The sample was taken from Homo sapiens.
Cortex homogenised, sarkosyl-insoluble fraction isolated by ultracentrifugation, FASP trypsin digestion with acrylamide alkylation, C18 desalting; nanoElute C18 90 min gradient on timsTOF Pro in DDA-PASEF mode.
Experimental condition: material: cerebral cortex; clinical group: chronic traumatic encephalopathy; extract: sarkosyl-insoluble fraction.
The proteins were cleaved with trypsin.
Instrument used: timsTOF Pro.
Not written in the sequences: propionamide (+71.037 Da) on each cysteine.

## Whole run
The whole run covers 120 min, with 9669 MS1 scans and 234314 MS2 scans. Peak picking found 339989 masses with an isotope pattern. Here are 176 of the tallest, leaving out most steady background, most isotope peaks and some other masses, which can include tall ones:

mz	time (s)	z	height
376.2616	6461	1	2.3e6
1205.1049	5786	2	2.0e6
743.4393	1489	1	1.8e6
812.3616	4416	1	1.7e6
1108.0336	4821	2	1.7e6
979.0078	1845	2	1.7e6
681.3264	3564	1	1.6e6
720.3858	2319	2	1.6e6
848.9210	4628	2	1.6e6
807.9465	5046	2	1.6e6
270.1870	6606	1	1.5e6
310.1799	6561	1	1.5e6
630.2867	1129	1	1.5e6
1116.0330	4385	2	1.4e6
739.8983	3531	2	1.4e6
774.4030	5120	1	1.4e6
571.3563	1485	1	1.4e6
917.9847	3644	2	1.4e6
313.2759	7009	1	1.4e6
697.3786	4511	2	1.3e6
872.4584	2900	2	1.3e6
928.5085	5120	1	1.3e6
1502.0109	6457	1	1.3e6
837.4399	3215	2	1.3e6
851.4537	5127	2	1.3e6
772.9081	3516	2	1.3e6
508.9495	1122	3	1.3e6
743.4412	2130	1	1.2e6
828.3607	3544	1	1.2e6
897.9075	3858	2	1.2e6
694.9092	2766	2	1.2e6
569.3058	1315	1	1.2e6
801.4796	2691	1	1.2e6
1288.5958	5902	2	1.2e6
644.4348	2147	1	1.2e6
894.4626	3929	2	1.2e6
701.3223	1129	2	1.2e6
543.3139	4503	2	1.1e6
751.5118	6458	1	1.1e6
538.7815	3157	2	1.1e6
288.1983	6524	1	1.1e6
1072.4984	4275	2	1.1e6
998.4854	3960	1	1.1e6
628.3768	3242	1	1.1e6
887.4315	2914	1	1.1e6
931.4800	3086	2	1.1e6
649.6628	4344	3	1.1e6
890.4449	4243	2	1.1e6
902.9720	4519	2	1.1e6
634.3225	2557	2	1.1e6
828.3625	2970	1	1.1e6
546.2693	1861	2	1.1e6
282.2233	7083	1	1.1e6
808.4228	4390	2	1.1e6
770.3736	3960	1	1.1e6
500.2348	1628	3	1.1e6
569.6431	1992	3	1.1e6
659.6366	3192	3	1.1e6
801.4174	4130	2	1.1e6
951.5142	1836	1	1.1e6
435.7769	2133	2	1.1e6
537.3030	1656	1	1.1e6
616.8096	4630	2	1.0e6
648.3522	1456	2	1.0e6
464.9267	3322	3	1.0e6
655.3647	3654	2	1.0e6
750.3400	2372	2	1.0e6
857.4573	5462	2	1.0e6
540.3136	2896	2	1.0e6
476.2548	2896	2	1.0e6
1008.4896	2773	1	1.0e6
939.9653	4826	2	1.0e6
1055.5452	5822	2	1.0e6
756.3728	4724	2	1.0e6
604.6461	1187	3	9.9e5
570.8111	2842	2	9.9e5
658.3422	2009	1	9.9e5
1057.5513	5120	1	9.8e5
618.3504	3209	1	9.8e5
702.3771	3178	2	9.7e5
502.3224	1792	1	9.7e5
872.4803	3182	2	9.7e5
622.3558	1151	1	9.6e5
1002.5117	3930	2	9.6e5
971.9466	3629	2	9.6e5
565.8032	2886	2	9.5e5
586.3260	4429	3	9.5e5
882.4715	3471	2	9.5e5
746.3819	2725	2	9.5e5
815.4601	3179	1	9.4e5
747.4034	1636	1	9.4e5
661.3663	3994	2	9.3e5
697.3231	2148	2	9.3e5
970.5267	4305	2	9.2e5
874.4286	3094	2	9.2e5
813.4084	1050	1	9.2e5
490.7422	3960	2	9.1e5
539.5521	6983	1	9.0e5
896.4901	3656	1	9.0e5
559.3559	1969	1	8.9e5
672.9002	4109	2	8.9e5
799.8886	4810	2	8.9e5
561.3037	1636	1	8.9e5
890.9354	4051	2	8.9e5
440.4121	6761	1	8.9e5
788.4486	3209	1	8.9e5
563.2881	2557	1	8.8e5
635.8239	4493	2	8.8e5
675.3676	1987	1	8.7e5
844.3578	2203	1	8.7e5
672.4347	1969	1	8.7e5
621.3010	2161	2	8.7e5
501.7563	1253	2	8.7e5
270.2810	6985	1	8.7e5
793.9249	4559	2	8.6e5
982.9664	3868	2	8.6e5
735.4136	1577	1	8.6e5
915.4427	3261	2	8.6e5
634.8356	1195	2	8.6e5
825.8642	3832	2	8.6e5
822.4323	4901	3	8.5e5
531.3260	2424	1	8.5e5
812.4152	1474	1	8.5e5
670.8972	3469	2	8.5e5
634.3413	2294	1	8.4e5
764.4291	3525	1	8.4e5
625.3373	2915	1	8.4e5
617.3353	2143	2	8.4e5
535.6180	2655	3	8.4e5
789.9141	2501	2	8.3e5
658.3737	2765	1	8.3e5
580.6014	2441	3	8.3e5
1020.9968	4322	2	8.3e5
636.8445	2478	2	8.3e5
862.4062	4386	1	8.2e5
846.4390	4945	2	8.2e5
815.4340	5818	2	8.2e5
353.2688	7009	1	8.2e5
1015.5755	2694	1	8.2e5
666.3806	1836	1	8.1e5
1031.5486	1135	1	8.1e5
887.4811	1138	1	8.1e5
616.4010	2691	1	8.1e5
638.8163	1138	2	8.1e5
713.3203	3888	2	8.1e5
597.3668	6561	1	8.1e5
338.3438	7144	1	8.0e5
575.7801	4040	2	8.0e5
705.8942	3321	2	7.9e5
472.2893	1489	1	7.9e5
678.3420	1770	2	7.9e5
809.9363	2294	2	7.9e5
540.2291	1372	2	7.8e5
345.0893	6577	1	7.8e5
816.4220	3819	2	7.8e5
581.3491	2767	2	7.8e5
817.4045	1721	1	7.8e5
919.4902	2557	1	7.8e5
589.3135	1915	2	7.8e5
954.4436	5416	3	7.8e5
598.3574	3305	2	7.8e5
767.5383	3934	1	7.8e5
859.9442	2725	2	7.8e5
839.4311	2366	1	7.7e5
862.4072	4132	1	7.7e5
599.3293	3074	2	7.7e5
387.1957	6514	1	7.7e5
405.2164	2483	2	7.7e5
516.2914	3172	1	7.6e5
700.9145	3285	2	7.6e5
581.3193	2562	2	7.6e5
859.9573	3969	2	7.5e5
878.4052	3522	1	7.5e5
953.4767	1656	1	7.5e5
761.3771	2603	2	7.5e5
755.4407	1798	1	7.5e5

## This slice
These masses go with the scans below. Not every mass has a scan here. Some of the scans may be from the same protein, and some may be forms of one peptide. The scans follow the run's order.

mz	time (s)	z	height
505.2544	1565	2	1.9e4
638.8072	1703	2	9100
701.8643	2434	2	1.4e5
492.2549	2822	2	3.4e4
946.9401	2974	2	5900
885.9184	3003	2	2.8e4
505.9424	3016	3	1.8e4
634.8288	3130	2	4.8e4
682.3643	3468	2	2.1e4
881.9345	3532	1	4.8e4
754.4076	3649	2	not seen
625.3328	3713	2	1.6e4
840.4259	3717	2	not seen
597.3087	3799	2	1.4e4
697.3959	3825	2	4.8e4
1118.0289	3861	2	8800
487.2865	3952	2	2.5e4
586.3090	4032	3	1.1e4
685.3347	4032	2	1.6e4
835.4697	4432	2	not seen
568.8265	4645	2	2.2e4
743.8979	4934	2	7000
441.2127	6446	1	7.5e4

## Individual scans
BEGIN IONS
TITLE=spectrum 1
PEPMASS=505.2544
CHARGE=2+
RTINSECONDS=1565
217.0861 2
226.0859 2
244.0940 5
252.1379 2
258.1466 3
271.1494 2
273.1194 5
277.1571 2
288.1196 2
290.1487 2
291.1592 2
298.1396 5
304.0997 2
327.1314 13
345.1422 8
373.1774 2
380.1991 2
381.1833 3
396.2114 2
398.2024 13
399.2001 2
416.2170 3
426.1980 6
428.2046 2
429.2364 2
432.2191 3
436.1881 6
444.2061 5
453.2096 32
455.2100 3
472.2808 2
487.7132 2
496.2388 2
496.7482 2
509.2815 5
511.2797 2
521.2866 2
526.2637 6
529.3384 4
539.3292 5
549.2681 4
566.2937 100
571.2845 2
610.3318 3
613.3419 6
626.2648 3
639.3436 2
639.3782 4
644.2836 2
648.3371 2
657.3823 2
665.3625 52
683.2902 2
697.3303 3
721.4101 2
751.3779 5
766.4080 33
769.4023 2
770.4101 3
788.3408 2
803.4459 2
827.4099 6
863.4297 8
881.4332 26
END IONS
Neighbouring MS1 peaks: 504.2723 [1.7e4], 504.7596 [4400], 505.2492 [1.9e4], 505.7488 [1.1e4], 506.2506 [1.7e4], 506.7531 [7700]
Peptide: GADTVIYDR
Match confidence: 0.99
Source protein: Phospholipid-transporting ATPase IA (ATP8A1, Q9Y2Q0)
Annotated peaks:
566.2937  y4
665.3625  y5
766.4080  y6
453.2096  y3
881.4332  y7
327.1314  b4-H2O
863.4297  y7-H2O
345.1422  b4
426.1980  b5-H2O
436.1881  y3-NH3
273.1194  y2-NH3
444.2061  b5
244.0940  b3
549.2681  y4-NH3
432.2191  y7-H2O²⁺
416.2170  a5
290.1487  y2
429.2364  int DTVI
277.1571  int IY
226.0859  b3-H2O
648.3371  y5-NH3
288.1196  int ADT
496.2388  p-H2O²⁺

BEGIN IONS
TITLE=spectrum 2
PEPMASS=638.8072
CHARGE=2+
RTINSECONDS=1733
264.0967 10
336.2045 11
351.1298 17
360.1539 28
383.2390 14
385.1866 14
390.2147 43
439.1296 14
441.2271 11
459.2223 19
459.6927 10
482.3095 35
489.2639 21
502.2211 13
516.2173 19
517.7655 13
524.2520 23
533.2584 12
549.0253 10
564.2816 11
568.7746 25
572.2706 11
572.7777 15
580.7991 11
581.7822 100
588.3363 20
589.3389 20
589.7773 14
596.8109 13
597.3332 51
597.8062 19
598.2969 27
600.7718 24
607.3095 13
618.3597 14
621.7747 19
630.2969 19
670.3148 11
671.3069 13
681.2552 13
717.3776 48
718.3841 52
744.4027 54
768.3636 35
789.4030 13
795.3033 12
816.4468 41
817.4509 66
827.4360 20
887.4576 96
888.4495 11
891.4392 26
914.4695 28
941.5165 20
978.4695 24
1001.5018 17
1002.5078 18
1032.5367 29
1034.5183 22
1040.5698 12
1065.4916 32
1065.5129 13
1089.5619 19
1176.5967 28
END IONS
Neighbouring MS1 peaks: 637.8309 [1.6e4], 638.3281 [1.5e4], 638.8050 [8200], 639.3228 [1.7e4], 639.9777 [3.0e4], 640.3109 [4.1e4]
Peptide: NPSSM(+15.99)FDVHVK
Match confidence: 0.99
Source protein: Glycogen phosphorylase, brain form (PYGB, P11216)
Annotated peaks:
581.7822  y10²⁺
744.4027  y6
597.3332  y5
482.3095  y4
914.4695  y8-CH4SO
891.4392  y7
978.4695  y8
524.2520  y9-H2O²⁺
827.4360  y7-CH4SO
630.2969  p-NH3²⁺
516.2173  b9²⁺
1002.5078  y9-CH4SO isotope
1001.5018  y9-CH4SO
572.7777  y10-H2O²⁺
383.2390  y3
681.2552  int PSSM(+15.99)FD
1065.5129  y9
533.2584  y9²⁺
795.3033  b7
336.2045  int VHV

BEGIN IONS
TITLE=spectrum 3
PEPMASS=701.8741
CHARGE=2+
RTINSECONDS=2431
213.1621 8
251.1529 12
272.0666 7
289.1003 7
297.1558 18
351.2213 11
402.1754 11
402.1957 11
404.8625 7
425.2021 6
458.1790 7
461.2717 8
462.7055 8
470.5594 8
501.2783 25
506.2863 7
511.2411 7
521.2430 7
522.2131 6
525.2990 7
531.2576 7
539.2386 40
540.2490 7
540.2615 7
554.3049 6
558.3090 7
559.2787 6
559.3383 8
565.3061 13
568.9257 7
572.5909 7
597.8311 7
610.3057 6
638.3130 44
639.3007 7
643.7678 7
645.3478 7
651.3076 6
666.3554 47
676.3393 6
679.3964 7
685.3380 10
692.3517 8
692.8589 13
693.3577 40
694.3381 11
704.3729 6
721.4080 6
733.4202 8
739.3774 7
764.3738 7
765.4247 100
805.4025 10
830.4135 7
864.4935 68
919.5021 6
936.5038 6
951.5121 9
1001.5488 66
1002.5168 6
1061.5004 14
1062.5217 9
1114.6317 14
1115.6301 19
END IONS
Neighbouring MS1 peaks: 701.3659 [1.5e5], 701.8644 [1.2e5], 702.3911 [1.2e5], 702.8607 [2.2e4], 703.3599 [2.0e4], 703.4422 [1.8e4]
Peptide: NCLHVVTLYNR
Match confidence: 0.99
Source protein: Glycogen phosphorylase, brain form (PYGB, P11216)
Annotated peaks:
765.4247  y6
864.4935  y7
1001.5488  y8
666.3554  y5
638.3130  b5
693.3577  p-NH3²⁺
539.2386  b4
501.2783  y8²⁺
1115.6301  y9 isotope
1114.6317  y9
692.8589  p-H2O²⁺
565.3061  y4
402.1754  b3
951.5121  b8
511.2411  a4
272.0666  b2-NH3
289.1003  b2
522.2131  b4-NH3

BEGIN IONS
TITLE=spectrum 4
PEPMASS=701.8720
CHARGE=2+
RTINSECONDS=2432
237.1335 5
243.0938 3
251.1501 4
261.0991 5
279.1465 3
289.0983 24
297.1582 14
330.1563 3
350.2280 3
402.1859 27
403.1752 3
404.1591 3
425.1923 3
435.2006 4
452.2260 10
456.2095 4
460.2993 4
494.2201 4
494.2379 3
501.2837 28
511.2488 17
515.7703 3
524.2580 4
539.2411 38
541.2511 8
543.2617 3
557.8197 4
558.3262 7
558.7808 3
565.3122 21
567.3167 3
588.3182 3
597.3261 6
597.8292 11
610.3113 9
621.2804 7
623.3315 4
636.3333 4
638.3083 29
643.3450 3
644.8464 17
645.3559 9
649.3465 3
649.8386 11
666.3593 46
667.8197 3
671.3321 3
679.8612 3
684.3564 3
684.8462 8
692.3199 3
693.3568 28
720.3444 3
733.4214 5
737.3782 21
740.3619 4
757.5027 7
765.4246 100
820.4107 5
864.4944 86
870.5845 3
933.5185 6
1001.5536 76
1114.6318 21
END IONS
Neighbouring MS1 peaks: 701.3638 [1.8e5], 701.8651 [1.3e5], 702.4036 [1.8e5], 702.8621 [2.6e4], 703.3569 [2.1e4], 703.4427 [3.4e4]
Same precursor as scan 3 and at about the same time. Recurring here: scan 3's b5, y4, y5, y6, y7, y8, y8²⁺ and y9.
Peptide: NCLHVVTLYNR
Match confidence: 0.99
Source protein: Glycogen phosphorylase, brain form (PYGB, P11216)
Annotated peaks:
765.4246  y6
864.4944  y7
1001.5536  y8
666.3593  y5
539.2411  b4
638.3083  b5
693.3568  p-NH3²⁺
501.2837  y8²⁺
402.1859  b3
289.0983  b2
565.3122  y4
1114.6318  y9
737.3782  b6
644.8464  y10²⁺
511.2488  a4
452.2260  y3
610.3113  a5
621.2804  b5-NH3
237.1335  int HV
820.4107  b7-H2O
261.0991  a2
557.8197  y9²⁺
636.3333  y10-NH3²⁺
435.2006  y3-NH3
251.1501  int LH
720.3444  b6-NH3

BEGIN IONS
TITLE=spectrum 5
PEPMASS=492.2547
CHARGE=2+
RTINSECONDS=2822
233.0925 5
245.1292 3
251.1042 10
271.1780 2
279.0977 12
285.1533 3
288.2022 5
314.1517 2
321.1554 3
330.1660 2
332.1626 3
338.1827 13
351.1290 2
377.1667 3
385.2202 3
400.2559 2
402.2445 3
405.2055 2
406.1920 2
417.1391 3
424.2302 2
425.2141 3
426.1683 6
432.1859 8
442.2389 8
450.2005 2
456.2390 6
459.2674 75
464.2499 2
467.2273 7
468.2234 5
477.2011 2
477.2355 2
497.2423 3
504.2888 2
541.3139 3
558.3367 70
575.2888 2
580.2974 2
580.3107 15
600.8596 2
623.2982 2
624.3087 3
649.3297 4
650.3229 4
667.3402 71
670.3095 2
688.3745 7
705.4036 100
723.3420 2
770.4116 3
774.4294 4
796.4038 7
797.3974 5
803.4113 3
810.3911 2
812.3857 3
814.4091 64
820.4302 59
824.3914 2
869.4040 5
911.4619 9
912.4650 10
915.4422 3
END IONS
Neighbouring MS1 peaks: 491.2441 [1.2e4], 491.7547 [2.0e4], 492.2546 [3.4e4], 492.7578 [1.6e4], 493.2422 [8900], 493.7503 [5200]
Peptide: YDFVGNIR
Match confidence: 0.99
Source protein: Phospholipid-transporting ATPase IA (ATP8A1, Q9Y2Q0)
Annotated peaks:
705.4036  y6
459.2674  y4
558.3367  y5
820.4302  y7
279.0977  b2
251.1042  a2
442.2389  y4-NH3
688.3745  y6-NH3
426.1683  b3
288.2022  y2
385.2202  y3-NH3
402.2445  y3
285.1533  int GNI
541.3139  y5-NH3
803.4113  y7-NH3
271.1780  y2-NH3

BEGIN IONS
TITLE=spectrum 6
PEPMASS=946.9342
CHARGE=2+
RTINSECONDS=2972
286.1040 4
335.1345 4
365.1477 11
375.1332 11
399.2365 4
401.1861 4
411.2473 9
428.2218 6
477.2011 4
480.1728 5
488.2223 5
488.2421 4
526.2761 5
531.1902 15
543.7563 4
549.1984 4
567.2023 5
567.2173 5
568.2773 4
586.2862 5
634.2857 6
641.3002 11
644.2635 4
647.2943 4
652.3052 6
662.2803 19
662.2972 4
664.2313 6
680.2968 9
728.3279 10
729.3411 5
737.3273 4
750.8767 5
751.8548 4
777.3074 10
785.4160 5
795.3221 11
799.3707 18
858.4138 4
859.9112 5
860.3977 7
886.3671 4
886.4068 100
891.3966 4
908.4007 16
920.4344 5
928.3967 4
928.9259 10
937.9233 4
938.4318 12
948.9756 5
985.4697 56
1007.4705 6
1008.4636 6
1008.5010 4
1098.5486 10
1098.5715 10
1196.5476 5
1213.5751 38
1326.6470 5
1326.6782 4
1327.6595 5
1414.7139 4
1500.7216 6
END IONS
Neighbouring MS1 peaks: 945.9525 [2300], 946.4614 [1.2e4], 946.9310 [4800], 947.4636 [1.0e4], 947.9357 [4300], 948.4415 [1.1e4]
Peptide: SSSMSSIDLVSASDDVHR
Match confidence: 0.99
Source protein: Ceramide transfer protein (CERT1, Q9Y5P4)
Annotated peaks:
886.4068  y8
985.4697  y9
1213.5751  y11
662.2803  b7-H2O
799.3707  y7
908.4007  b9
938.4318  p-NH3²⁺
795.3221  b8
375.1332  b4-H2O
641.3002  y5
1098.5486  y10
728.3279  y6
777.3074  b8-H2O
680.2968  b7
411.2473  y3
1500.7216  y14
1007.4705  b10
526.2761  y4
859.9112  y16²⁺
1196.5476  y11-NH3
567.2023  b6
480.1728  b5
750.8767  y14²⁺
549.1984  b6-H2O
937.9233  p-H2O²⁺
1326.6782  y12

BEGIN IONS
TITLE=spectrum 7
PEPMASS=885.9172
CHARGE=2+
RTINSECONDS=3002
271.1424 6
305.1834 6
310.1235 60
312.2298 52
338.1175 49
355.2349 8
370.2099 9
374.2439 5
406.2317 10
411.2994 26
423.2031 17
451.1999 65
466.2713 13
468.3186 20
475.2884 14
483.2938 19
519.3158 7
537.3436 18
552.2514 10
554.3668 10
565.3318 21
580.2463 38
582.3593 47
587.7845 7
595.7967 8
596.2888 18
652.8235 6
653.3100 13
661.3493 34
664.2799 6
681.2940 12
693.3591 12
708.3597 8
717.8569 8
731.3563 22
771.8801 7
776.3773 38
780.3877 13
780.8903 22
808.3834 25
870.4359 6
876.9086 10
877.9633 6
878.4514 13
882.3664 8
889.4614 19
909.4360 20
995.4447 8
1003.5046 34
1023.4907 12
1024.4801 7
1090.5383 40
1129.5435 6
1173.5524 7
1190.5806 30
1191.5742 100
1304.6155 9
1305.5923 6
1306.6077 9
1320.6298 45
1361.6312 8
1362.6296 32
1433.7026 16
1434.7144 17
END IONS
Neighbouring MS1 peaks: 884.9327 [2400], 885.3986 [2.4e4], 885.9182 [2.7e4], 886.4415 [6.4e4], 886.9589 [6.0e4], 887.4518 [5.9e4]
Peptide: CYIETSNLDGETNLK
Match confidence: 0.99
Source protein: Phospholipid-transporting ATPase IA (ATP8A1, Q9Y2Q0)
Annotated peaks:
1191.5742  y11
451.1999  b3
310.1235  a2
338.1175  b2
1320.6298  y12
1090.5383  y10
776.3773  y7
580.2463  b4
1003.5046  y9
661.3493  y6
889.4614  y8
596.2888  y11²⁺
423.2031  a3
1434.7144  y13 isotope
1433.7026  y13
475.2884  y4
681.2940  b5
552.2514  a4
876.9086  p-H2O²⁺
708.3597  y13-H2O²⁺
995.4447  b8
882.3664  b7
587.7845  y11-NH3²⁺
374.2439  y3

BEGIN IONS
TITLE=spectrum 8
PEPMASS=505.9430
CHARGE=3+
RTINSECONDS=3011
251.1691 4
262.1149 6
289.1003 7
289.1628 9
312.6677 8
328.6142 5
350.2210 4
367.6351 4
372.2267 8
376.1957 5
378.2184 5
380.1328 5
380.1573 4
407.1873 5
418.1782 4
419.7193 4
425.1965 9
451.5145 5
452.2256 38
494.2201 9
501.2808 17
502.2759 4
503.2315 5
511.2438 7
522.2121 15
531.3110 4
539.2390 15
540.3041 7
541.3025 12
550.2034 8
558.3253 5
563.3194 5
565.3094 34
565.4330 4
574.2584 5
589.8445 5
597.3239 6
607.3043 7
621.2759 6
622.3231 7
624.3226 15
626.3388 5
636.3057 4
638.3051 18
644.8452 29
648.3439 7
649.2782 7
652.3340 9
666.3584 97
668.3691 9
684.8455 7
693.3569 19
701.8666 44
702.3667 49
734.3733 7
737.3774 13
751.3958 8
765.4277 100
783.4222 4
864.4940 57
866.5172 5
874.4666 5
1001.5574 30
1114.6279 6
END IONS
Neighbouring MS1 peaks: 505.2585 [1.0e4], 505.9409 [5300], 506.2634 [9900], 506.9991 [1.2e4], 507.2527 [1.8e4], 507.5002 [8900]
Against scan 3, the neutral mass is about 113.07 Da heavier. Recurring here: that scan's y4, y5, y6, y7, y8, y8²⁺ and y9. Shifted by that mass: that scan's b5 to 751.3958 (b6 here).
Peptide: LNCLHVVTLYNR
Match confidence: 0.99
Source protein: Glycogen phosphorylase, brain form (PYGB, P11216)
Annotated peaks:
765.4277  y6
666.3584  y5
864.4940  y7
702.3667  y11²⁺ isotope
701.8666  y11²⁺
452.2256  y3
565.3094  y4
1001.5574  y8
644.8452  y10²⁺
693.3569  y11-NH3²⁺
501.2808  y8²⁺
539.2390  int NCLH
425.1965  int CLH
289.1628  y2
751.3958  b6
734.3733  b6-NH3
648.3439  y5-H2O
1114.6279  y9
376.1957  b6²⁺
350.2210  int LHV

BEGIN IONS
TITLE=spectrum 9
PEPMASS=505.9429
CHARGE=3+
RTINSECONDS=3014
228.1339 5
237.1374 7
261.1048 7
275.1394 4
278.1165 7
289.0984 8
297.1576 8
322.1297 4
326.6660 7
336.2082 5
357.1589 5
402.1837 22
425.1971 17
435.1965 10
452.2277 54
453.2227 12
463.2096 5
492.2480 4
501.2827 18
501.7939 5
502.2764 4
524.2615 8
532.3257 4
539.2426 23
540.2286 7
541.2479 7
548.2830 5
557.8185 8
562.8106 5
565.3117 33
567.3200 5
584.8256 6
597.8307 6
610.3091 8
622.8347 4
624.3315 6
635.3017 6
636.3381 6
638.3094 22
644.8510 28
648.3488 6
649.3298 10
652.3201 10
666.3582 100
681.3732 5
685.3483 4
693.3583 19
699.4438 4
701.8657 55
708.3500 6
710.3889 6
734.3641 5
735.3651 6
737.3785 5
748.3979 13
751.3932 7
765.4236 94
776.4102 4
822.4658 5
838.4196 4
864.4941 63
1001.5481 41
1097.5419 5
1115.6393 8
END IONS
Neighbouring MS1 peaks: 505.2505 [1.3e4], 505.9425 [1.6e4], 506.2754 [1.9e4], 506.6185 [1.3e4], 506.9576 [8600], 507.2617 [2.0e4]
Same precursor as scan 8 and at about the same time. Shared peaks include scan 8's y4, y5, y6, y7, y8, y8²⁺, y10²⁺ and y11²⁺.
Peptide: LNCLHVVTLYNR
Match confidence: 0.99
Source protein: Glycogen phosphorylase, brain form (PYGB, P11216)
Annotated peaks:
666.3582  y5
765.4236  y6
864.4941  y7
701.8657  y11²⁺
452.2277  y3
1001.5481  y8
565.3117  y4
644.8510  y10²⁺
539.2426  int NCLH
402.1837  b3
693.3583  y11-NH3²⁺
501.2827  y8²⁺
425.1971  int CLH
748.3979  y6-NH3
652.3201  b5
649.3298  y5-NH3
435.1965  y3-NH3
289.0984  int NC
557.8185  y9²⁺
237.1374  int HV
751.3932  b6
326.6660  b5²⁺
278.1165  int YN
648.3488  y5-H2O
624.3315  a5
635.3017  b5-NH3
636.3381  y10-NH3²⁺
734.3641  b6-NH3
228.1339  b2
548.2830  y4-NH3
492.2480  int TLYN

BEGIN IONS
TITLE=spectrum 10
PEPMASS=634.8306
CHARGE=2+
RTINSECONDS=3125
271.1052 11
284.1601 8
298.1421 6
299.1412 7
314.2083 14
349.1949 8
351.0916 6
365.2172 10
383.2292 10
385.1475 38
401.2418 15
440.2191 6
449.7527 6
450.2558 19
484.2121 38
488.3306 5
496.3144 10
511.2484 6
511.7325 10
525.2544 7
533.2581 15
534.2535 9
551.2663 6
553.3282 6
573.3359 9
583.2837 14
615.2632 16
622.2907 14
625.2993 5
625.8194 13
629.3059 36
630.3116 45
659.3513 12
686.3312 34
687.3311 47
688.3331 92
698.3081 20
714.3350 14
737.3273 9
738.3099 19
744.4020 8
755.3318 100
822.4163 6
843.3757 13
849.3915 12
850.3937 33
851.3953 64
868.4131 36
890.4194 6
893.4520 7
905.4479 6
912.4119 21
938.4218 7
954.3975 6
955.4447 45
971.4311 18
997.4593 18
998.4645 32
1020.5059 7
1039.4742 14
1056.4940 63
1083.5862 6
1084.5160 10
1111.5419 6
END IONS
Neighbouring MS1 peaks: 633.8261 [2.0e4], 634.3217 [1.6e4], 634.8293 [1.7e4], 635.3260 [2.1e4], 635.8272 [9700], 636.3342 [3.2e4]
Peptide: LVTSIGDVVNHD
Match confidence: 0.99
Source protein: Glycogen phosphorylase, brain form (PYGB, P11216)
Annotated peaks:
755.3318  y7
851.3953  y8-NH3
1056.4940  y10
955.4447  y9
385.1475  y3
484.2121  y4
868.4131  y8
850.3937  y8-H2O
698.3081  y6
738.3099  y7-NH3
401.2418  b4
1039.4742  y10-NH3
314.2083  b3
583.2837  y5
625.8194  p-H2O²⁺
271.1052  y2
383.2292  b4-H2O
496.3144  b5-H2O
737.3273  y7-H2O
938.4218  y9-NH3
553.3282  b6-H2O

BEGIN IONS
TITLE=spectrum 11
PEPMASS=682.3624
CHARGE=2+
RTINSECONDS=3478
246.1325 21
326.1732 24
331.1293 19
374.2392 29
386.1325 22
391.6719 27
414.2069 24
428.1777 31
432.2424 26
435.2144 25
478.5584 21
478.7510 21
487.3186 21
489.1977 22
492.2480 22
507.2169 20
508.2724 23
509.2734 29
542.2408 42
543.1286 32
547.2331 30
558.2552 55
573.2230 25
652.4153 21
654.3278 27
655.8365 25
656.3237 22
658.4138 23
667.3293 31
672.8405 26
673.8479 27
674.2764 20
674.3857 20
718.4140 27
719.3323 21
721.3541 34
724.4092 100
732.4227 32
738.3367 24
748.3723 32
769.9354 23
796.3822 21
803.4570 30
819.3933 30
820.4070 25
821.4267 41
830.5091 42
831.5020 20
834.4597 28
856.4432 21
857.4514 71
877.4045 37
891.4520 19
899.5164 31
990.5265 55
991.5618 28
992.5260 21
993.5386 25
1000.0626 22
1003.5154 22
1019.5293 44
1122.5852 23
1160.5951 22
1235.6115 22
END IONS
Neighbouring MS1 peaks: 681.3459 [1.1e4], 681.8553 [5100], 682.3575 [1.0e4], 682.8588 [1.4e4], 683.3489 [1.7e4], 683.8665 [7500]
Peptide: KEN(+0.98)DFALIIDGK
Match confidence: 0.40
Source protein: Phospholipid-transporting ATPase IA (ATP8A1, Q9Y2Q0), if the peptide is right
Annotated peaks:
819.3933  b7
991.5618  y9
673.8479  p-NH3²⁺
432.2424  y4
658.4138  y6
1160.5951  b10
1235.6115  y11

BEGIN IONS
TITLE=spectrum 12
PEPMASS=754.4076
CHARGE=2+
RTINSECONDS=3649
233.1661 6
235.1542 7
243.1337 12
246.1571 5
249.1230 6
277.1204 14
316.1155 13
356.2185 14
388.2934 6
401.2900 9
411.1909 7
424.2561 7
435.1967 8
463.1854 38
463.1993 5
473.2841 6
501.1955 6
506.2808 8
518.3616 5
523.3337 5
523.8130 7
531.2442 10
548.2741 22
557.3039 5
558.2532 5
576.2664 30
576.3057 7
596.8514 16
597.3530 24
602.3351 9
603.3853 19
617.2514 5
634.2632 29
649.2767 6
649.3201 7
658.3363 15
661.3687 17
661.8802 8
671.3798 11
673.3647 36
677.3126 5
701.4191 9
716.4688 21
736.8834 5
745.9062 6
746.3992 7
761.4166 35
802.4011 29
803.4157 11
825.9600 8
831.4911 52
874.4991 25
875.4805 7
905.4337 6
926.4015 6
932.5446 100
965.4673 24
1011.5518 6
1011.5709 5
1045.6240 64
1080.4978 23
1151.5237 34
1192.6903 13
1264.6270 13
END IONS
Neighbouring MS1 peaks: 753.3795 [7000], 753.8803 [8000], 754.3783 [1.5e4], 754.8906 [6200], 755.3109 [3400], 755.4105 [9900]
Peptide: GEEFLTDLSQLKK
Match confidence: 0.99
Source protein: Glycogen phosphorylase, brain form (PYGB, P11216)
Annotated peaks:
932.5446  y8
1045.6240  y9
831.4911  y7
463.1854  b4
576.2664  b5
597.3530  y10²⁺ isotope
548.2741  a5
716.4688  y6
603.3853  y5
661.3687  y11²⁺
596.8514  y10²⁺
277.1204  int EF
1192.6903  y10
316.1155  b3
649.3201  a6
249.1230  int EF-CO
388.2934  y3
905.4337  b8
677.3126  b6
558.2532  b5-H2O

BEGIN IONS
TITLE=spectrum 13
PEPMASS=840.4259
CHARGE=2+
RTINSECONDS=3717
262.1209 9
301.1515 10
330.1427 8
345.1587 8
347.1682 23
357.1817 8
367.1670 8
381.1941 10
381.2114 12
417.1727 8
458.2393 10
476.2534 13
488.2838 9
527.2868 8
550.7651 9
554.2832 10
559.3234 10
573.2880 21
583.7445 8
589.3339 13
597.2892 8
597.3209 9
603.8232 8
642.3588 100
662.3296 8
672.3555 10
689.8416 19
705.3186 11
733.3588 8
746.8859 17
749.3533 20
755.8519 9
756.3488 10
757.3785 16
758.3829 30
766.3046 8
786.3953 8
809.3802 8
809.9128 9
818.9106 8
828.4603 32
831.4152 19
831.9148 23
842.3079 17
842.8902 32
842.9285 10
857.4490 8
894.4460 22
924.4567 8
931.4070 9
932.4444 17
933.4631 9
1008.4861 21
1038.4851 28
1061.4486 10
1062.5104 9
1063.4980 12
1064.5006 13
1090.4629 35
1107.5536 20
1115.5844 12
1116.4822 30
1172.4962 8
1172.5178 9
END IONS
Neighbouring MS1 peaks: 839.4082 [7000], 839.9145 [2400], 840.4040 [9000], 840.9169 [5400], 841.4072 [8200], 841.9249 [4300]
Peptide: TSIGDVVNHDPVVGDR
Match confidence: 0.99
Source protein: Glycogen phosphorylase, brain form (PYGB, P11216)
Annotated peaks:
642.3588  y6
1038.4851  b10
831.9148  p-NH3²⁺
347.1682  y3
894.4460  y8
1008.4861  y9
573.2880  b6
1107.5536  y10
831.4152  p-H2O²⁺
689.8416  y13²⁺
757.3785  y7
554.2832  y10²⁺
672.3555  b7
527.2868  y5-H2O
603.8232  y11²⁺
786.3953  b8
330.1427  y3-NH3

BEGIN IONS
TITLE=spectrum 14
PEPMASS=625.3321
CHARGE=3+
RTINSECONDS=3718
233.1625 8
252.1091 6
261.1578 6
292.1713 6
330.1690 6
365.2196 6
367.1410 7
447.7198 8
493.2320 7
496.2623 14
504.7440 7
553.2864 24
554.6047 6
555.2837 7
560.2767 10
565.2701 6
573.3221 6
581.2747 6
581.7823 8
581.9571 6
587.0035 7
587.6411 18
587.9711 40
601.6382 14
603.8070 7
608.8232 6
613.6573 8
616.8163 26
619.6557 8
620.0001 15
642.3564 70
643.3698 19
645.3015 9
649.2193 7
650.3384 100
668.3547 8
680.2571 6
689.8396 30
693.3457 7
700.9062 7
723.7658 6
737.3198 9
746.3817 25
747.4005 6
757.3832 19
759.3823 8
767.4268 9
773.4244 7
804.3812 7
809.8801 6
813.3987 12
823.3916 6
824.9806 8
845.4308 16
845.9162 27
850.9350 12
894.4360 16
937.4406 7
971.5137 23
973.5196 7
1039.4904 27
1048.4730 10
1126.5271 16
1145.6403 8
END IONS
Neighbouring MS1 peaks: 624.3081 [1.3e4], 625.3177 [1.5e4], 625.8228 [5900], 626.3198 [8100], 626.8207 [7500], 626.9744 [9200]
Peptide: LVT(-18.01)SIGDVVNHDPVVGDR
Match confidence: 0.25
Lower-ranked matches: LVTS(-18.01)IGDVVNHDPVVGDR 0.15
The peaks do not settle the modification site.
Source protein: Glycogen phosphorylase, brain form (PYGB, P11216), if the peptide is right
Annotated peaks (top candidate):
650.3384  b7-H2O
642.3564  y6
689.8396  y13²⁺
616.8163  b12²⁺
746.3817  y14²⁺
757.3832  y7
894.4360  y8
767.4268  b8
668.3547  b7
447.7198  y8²⁺
619.6557  p-NH3³⁺
603.8070  y11²⁺
504.7440  y9²⁺
365.2196  b4-H2O

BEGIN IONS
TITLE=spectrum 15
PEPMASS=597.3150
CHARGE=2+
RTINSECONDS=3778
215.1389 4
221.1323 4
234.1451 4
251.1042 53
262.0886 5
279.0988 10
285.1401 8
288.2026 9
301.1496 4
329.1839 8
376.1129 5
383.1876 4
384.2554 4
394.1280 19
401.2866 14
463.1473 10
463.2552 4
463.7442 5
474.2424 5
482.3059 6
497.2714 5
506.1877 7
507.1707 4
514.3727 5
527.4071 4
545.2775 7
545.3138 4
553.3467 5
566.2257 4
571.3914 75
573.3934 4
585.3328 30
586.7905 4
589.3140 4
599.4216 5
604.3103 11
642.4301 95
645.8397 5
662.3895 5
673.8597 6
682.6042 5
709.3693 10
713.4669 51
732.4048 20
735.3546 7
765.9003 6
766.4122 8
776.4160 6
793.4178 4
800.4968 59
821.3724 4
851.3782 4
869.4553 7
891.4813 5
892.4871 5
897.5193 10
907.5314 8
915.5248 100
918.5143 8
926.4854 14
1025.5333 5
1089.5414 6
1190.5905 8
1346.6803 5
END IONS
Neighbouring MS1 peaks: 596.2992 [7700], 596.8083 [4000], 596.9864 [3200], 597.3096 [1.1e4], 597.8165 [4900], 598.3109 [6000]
Peptide: DYDSAAGLLIR
Match confidence: 0.99
Source protein: a variant or close relative of Ral GTPase-activating protein subunit beta (RALGAPB, Q86X10)
Annotated peaks:
915.5248  y9
642.4301  y6
571.3914  y5
800.4968  y8
251.1042  a2
713.4669  y7
394.1280  b3
401.2866  y3
463.1473  b4-H2O
897.5193  y9-H2O
279.0988  b2
288.2026  y2
514.3727  y4
376.1129  b3-H2O

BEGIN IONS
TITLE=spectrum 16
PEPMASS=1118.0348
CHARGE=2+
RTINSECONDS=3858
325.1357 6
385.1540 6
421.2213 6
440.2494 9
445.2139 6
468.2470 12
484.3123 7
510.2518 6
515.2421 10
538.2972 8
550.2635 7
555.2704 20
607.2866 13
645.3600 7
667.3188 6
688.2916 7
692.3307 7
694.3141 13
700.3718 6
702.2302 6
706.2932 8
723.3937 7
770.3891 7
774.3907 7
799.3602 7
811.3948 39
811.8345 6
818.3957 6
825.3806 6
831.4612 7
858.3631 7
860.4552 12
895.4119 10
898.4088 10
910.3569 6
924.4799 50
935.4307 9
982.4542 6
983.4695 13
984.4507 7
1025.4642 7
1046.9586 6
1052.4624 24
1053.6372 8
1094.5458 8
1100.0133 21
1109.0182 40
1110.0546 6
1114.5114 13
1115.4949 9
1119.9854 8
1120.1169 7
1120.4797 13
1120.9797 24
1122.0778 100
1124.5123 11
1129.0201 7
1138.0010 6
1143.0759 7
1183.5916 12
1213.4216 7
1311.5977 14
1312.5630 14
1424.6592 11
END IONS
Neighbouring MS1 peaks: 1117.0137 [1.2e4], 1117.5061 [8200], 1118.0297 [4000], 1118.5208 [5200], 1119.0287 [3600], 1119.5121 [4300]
Peptide: PAADLSQQISTAGTEASGTGNMK
Match confidence: 0.90
Source protein: Glycogen phosphorylase, brain form (PYGB, P11216)
Annotated peaks:
924.4799  b9
1109.0182  p-H2O²⁺
811.3948  b8
1052.4624  y11
555.2704  b6
1311.5977  y14
694.3141  y7
607.2866  y6
468.2470  b5
1183.5916  b12
1424.6592  y15
440.2494  a5
1094.5458  b11-H2O
1025.4642  y21-NH3²⁺
550.2635  y5

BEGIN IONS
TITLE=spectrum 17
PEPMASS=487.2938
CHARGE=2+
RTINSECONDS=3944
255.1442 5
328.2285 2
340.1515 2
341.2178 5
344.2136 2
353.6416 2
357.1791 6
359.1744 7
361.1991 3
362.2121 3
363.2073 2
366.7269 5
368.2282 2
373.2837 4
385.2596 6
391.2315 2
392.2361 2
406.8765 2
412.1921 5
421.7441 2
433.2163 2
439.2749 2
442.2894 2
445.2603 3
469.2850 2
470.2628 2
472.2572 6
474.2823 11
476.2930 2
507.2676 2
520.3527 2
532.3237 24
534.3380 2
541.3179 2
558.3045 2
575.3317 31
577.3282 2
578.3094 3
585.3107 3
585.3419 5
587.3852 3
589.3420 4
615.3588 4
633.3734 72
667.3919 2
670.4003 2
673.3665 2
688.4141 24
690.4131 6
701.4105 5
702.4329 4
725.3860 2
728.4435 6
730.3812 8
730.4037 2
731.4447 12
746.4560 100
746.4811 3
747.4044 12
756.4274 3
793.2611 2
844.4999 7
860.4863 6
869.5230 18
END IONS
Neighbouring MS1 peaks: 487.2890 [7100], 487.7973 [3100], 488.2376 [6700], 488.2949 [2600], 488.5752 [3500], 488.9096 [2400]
Peptide: NIITFLPR
Match confidence: 0.95
Source protein: Phospholipid-transporting ATPase IA (ATP8A1, Q9Y2Q0)
Annotated peaks:
746.4560  y6
633.3734  y5
532.3237  y4
728.4435  y6-H2O
385.2596  y3
255.1442  y2-NH3
341.2178  b3
615.3588  y5-H2O
589.3420  b5
368.2282  y3-NH3

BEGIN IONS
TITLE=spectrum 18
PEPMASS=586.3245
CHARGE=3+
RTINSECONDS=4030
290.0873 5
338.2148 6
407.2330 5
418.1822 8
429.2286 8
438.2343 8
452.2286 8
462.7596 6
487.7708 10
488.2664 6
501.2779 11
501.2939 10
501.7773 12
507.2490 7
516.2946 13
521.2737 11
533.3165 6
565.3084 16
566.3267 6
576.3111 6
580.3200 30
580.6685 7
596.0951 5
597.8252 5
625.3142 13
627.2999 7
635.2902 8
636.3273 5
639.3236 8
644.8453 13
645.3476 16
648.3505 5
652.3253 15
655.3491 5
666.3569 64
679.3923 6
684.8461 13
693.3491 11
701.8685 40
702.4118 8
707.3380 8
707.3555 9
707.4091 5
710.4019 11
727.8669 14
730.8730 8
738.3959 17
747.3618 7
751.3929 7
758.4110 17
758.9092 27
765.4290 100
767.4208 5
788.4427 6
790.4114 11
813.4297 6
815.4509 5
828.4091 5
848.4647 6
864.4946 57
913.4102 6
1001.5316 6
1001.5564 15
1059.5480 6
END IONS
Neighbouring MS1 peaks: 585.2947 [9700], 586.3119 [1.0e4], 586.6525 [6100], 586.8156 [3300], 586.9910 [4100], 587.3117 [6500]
Relative to scan 8, this peptide measures about 241.14 Da heavier. The peaks in common include that scan's y4, y5, y6, y7, y8, y8²⁺, y10²⁺ and y11²⁺.
Peptide: QLLNCLHVVTLYNR
Match confidence: 0.99
Source protein: Glycogen phosphorylase, brain form (PYGB, P11216)
Annotated peaks:
765.4290  y6
666.3569  y5
864.4946  y7
701.8685  y11²⁺
580.3200  p-H2O³⁺
758.9092  y12²⁺ isotope
738.3959  b6-H2O
758.4110  y12²⁺
645.3476  y10²⁺ isotope
565.3084  y4
1001.5564  y8
625.3142  b5-H2O
644.8453  y10²⁺
501.7773  y8²⁺ isotope
501.2779  y8²⁺
693.3491  y11-NH3²⁺
487.7708  b8-H2O²⁺
452.2286  y3
438.2343  b7-H2O²⁺
648.3505  y5-H2O
636.3273  y10-NH3²⁺

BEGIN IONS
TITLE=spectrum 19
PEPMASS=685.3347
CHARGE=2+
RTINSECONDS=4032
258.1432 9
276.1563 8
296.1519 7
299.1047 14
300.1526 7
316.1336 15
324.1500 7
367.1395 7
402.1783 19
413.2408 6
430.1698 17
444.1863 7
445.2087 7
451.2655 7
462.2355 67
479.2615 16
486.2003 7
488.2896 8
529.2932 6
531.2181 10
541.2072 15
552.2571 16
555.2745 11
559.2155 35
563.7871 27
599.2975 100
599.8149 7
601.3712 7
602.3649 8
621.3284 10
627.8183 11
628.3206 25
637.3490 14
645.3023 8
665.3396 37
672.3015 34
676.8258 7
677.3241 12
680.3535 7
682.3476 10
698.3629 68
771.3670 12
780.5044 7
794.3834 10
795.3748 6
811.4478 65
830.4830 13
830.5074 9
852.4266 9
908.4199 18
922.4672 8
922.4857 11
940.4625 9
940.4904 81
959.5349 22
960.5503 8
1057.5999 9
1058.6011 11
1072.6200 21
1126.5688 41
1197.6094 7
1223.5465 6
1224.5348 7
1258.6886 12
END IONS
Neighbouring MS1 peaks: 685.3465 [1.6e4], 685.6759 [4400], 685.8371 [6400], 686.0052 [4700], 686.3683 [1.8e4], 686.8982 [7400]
Peptide: N(+0.98)GAWEIVHWEK
Match confidence: 0.99
Source protein: Phospholipid-transporting ATPase IA (ATP8A1, Q9Y2Q0)
Annotated peaks:
599.2975  y4
940.4904  y7
698.3629  y5
462.2355  y3
811.4478  y6
1126.5688  y8
559.2155  b5
672.3015  b6
563.7871  y8²⁺
402.1783  a4
908.4199  b8
430.1698  b4
552.2571  int VHWE
479.2615  int EIVH
541.2072  b5-H2O
677.3241  p-NH3²⁺ isotope
771.3670  b7
555.2745  y8-NH3²⁺
627.8183  y10²⁺
922.4857  y7-H2O
531.2181  a5
258.1432  y2-H2O
276.1563  y2
676.8258  p-NH3²⁺
1197.6094  y9
444.1863  int GAWE
680.3535  y5-H2O
445.2087  y3-NH3
1223.5465  b10

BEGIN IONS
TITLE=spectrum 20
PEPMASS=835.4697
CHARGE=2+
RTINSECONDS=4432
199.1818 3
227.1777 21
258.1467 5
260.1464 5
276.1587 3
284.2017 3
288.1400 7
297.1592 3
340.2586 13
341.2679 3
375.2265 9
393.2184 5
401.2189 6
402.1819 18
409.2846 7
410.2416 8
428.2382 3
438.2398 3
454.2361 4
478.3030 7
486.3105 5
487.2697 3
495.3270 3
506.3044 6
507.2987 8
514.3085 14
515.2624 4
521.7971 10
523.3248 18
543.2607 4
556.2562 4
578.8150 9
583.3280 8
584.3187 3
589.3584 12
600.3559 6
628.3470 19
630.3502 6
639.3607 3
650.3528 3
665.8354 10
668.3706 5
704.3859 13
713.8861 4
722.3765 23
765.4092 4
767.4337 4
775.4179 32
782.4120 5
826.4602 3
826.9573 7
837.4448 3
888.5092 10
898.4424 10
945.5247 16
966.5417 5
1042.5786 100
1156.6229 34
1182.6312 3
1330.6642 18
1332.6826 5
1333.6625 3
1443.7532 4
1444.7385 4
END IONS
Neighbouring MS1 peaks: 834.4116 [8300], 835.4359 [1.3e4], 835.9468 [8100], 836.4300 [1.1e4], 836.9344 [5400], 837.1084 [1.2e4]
Peptide: LLLCNPGLADTIVEK
Match confidence: 0.99
Source protein: Glycogen phosphorylase, brain form (PYGB, P11216)
Annotated peaks:
1042.5786  y10
1156.6229  y11
775.4179  y7
722.3765  y13²⁺
227.1777  b2
628.3470  b5
1330.6642  y12
402.1819  int LCN
945.5247  y9
514.3085  b4
340.2586  b3
704.3859  y6
589.3584  y5
521.7971  y10²⁺
888.5092  y8
665.8354  y12²⁺
375.2265  y3
578.8150  y11²⁺
288.1400  int LC
826.9573  p-NH3²⁺
401.2189  int LLC
600.3559  a5
782.4120  b7
258.1467  y2-H2O
486.3105  a4
966.5417  b9
515.2624  int LLCN
1443.7532  y13
765.4092  b7-NH3
826.4602  p-H2O²⁺
199.1818  a2
276.1587  y2
1182.6312  b11

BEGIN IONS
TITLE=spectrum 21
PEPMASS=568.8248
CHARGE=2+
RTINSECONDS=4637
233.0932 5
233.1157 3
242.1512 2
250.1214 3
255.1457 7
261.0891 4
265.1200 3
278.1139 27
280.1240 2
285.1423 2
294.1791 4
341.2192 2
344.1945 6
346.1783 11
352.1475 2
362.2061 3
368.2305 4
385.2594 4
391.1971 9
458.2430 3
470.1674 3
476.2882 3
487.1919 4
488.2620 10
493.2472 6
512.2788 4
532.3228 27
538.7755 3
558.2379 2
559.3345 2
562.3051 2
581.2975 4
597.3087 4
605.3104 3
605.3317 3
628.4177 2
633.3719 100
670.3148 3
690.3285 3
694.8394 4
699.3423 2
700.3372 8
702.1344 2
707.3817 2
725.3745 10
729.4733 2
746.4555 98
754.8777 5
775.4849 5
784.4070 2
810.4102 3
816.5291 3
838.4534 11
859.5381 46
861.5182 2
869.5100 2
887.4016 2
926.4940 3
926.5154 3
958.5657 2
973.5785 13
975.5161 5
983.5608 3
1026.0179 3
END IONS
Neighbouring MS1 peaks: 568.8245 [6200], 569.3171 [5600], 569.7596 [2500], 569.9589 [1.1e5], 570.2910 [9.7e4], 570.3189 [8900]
Compared with scan 17, the neutral mass is about 163.06 Da heavier. The peaks in common include that scan's y3, y4, y5 and y6.
Peptide: YNIITFLPR
Match confidence: 0.99
Source protein: Phospholipid-transporting ATPase IA (ATP8A1, Q9Y2Q0)
Annotated peaks:
633.3719  y5
746.4555  y6
859.5381  y7
278.1139  b2
532.3228  y4
973.5785  y8
391.1971  b3
255.1457  y2-NH3
344.1945  int ITF-H2O
385.2594  y3
261.0891  b2-NH3
368.2305  y3-NH3
250.1214  a2
362.2061  int ITF
605.3317  b5
341.2192  int NII

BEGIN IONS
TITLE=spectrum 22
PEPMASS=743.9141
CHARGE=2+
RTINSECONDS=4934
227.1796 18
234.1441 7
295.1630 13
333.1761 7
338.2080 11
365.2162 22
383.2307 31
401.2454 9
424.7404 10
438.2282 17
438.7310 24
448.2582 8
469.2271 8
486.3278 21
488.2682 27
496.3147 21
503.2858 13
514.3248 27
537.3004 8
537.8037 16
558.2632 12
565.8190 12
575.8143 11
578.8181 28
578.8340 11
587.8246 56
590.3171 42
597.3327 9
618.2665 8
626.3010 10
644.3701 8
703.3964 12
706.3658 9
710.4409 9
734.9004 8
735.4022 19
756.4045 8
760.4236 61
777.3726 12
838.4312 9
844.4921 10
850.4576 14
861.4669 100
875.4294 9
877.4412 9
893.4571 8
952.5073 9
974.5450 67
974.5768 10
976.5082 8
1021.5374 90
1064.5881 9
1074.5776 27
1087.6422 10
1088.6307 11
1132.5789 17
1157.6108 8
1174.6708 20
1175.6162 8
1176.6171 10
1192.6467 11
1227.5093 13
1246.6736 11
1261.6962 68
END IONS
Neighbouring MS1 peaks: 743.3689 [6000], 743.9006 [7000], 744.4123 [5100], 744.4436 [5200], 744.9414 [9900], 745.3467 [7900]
Peptide: QLLNCLHVVTLY
Match confidence: 0.65
Source protein: Glycogen phosphorylase, brain form (PYGB, P11216), if the peptide is right
Annotated peaks:
587.8246  b10-H2O²⁺
1074.5776  b9-NH3
438.2282  b7-H2O²⁺
1132.5789  y9
295.1630  y2
338.2080  b3-NH3
1192.6467  b10
626.3010  b5-NH3
1176.6171  b10-NH3 isotope
844.4921  y7
1175.6162  b10-NH3
734.9004  p-H2O²⁺
537.3004  b9-H2O²⁺
756.4045  b6
644.3701  b11-H2O²⁺
893.4571  b7

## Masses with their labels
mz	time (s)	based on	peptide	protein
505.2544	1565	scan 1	GADTVIYDR	ATP8A1
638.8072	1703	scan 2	NPSSM(+15.99)FDVHVK	PYGB
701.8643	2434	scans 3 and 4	NCLHVVTLYNR	PYGB
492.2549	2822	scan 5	YDFVGNIR	ATP8A1
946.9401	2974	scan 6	SSSMSSIDLVSASDDVHR	CERT1
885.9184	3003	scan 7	CYIETSNLDGETNLK	ATP8A1
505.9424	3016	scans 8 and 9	LNCLHVVTLYNR	PYGB
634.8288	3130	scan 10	LVTSIGDVVNHD	PYGB
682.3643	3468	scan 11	KEN(+0.98)DFALIIDGK (only a guess)	ATP8A1, if the peptide is right
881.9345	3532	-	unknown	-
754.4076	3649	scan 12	GEEFLTDLSQLKK	PYGB
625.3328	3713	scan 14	LVT(-18.01)SIGDVVNHDPVVGDR (only a guess)	PYGB, if the peptide is right
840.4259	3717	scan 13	TSIGDVVNHDPVVGDR	PYGB
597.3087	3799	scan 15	DYDSAAGLLIR	a variant or close relative of RALGAPB
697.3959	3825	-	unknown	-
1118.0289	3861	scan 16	PAADLSQQISTAGTEASGTGNMK	PYGB
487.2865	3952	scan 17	NIITFLPR	ATP8A1
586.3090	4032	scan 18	QLLNCLHVVTLYNR	PYGB
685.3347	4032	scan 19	N(+0.98)GAWEIVHWEK	ATP8A1
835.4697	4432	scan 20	LLLCNPGLADTIVEK	PYGB
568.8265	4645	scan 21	YNIITFLPR	ATP8A1
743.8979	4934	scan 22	QLLNCLHVVTLY (uncertain)	PYGB, if the peptide is right
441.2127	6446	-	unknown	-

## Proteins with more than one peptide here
- Scans 1, 5, 7, 17, 19 and 21: 6 peptides of Phospholipid-transporting ATPase IA (ATP8A1, Q9Y2Q0). These scans cover residues 59-67, 140-150, 181-195, 229-236 and 573-581 of its 1164 residues. Scan 11 may belong here too.
- Scans 2, 3, 4, 8, 9, 10, 12, 13, 16, 18 and 20: 9 peptides of Glycogen phosphorylase, brain form (PYGB, P11216). These scans cover residues 493-507, 509-521, 559-569, 577-590, 623-640 and 659-681 of its 843 residues. Scans 14 and 22 may belong here too.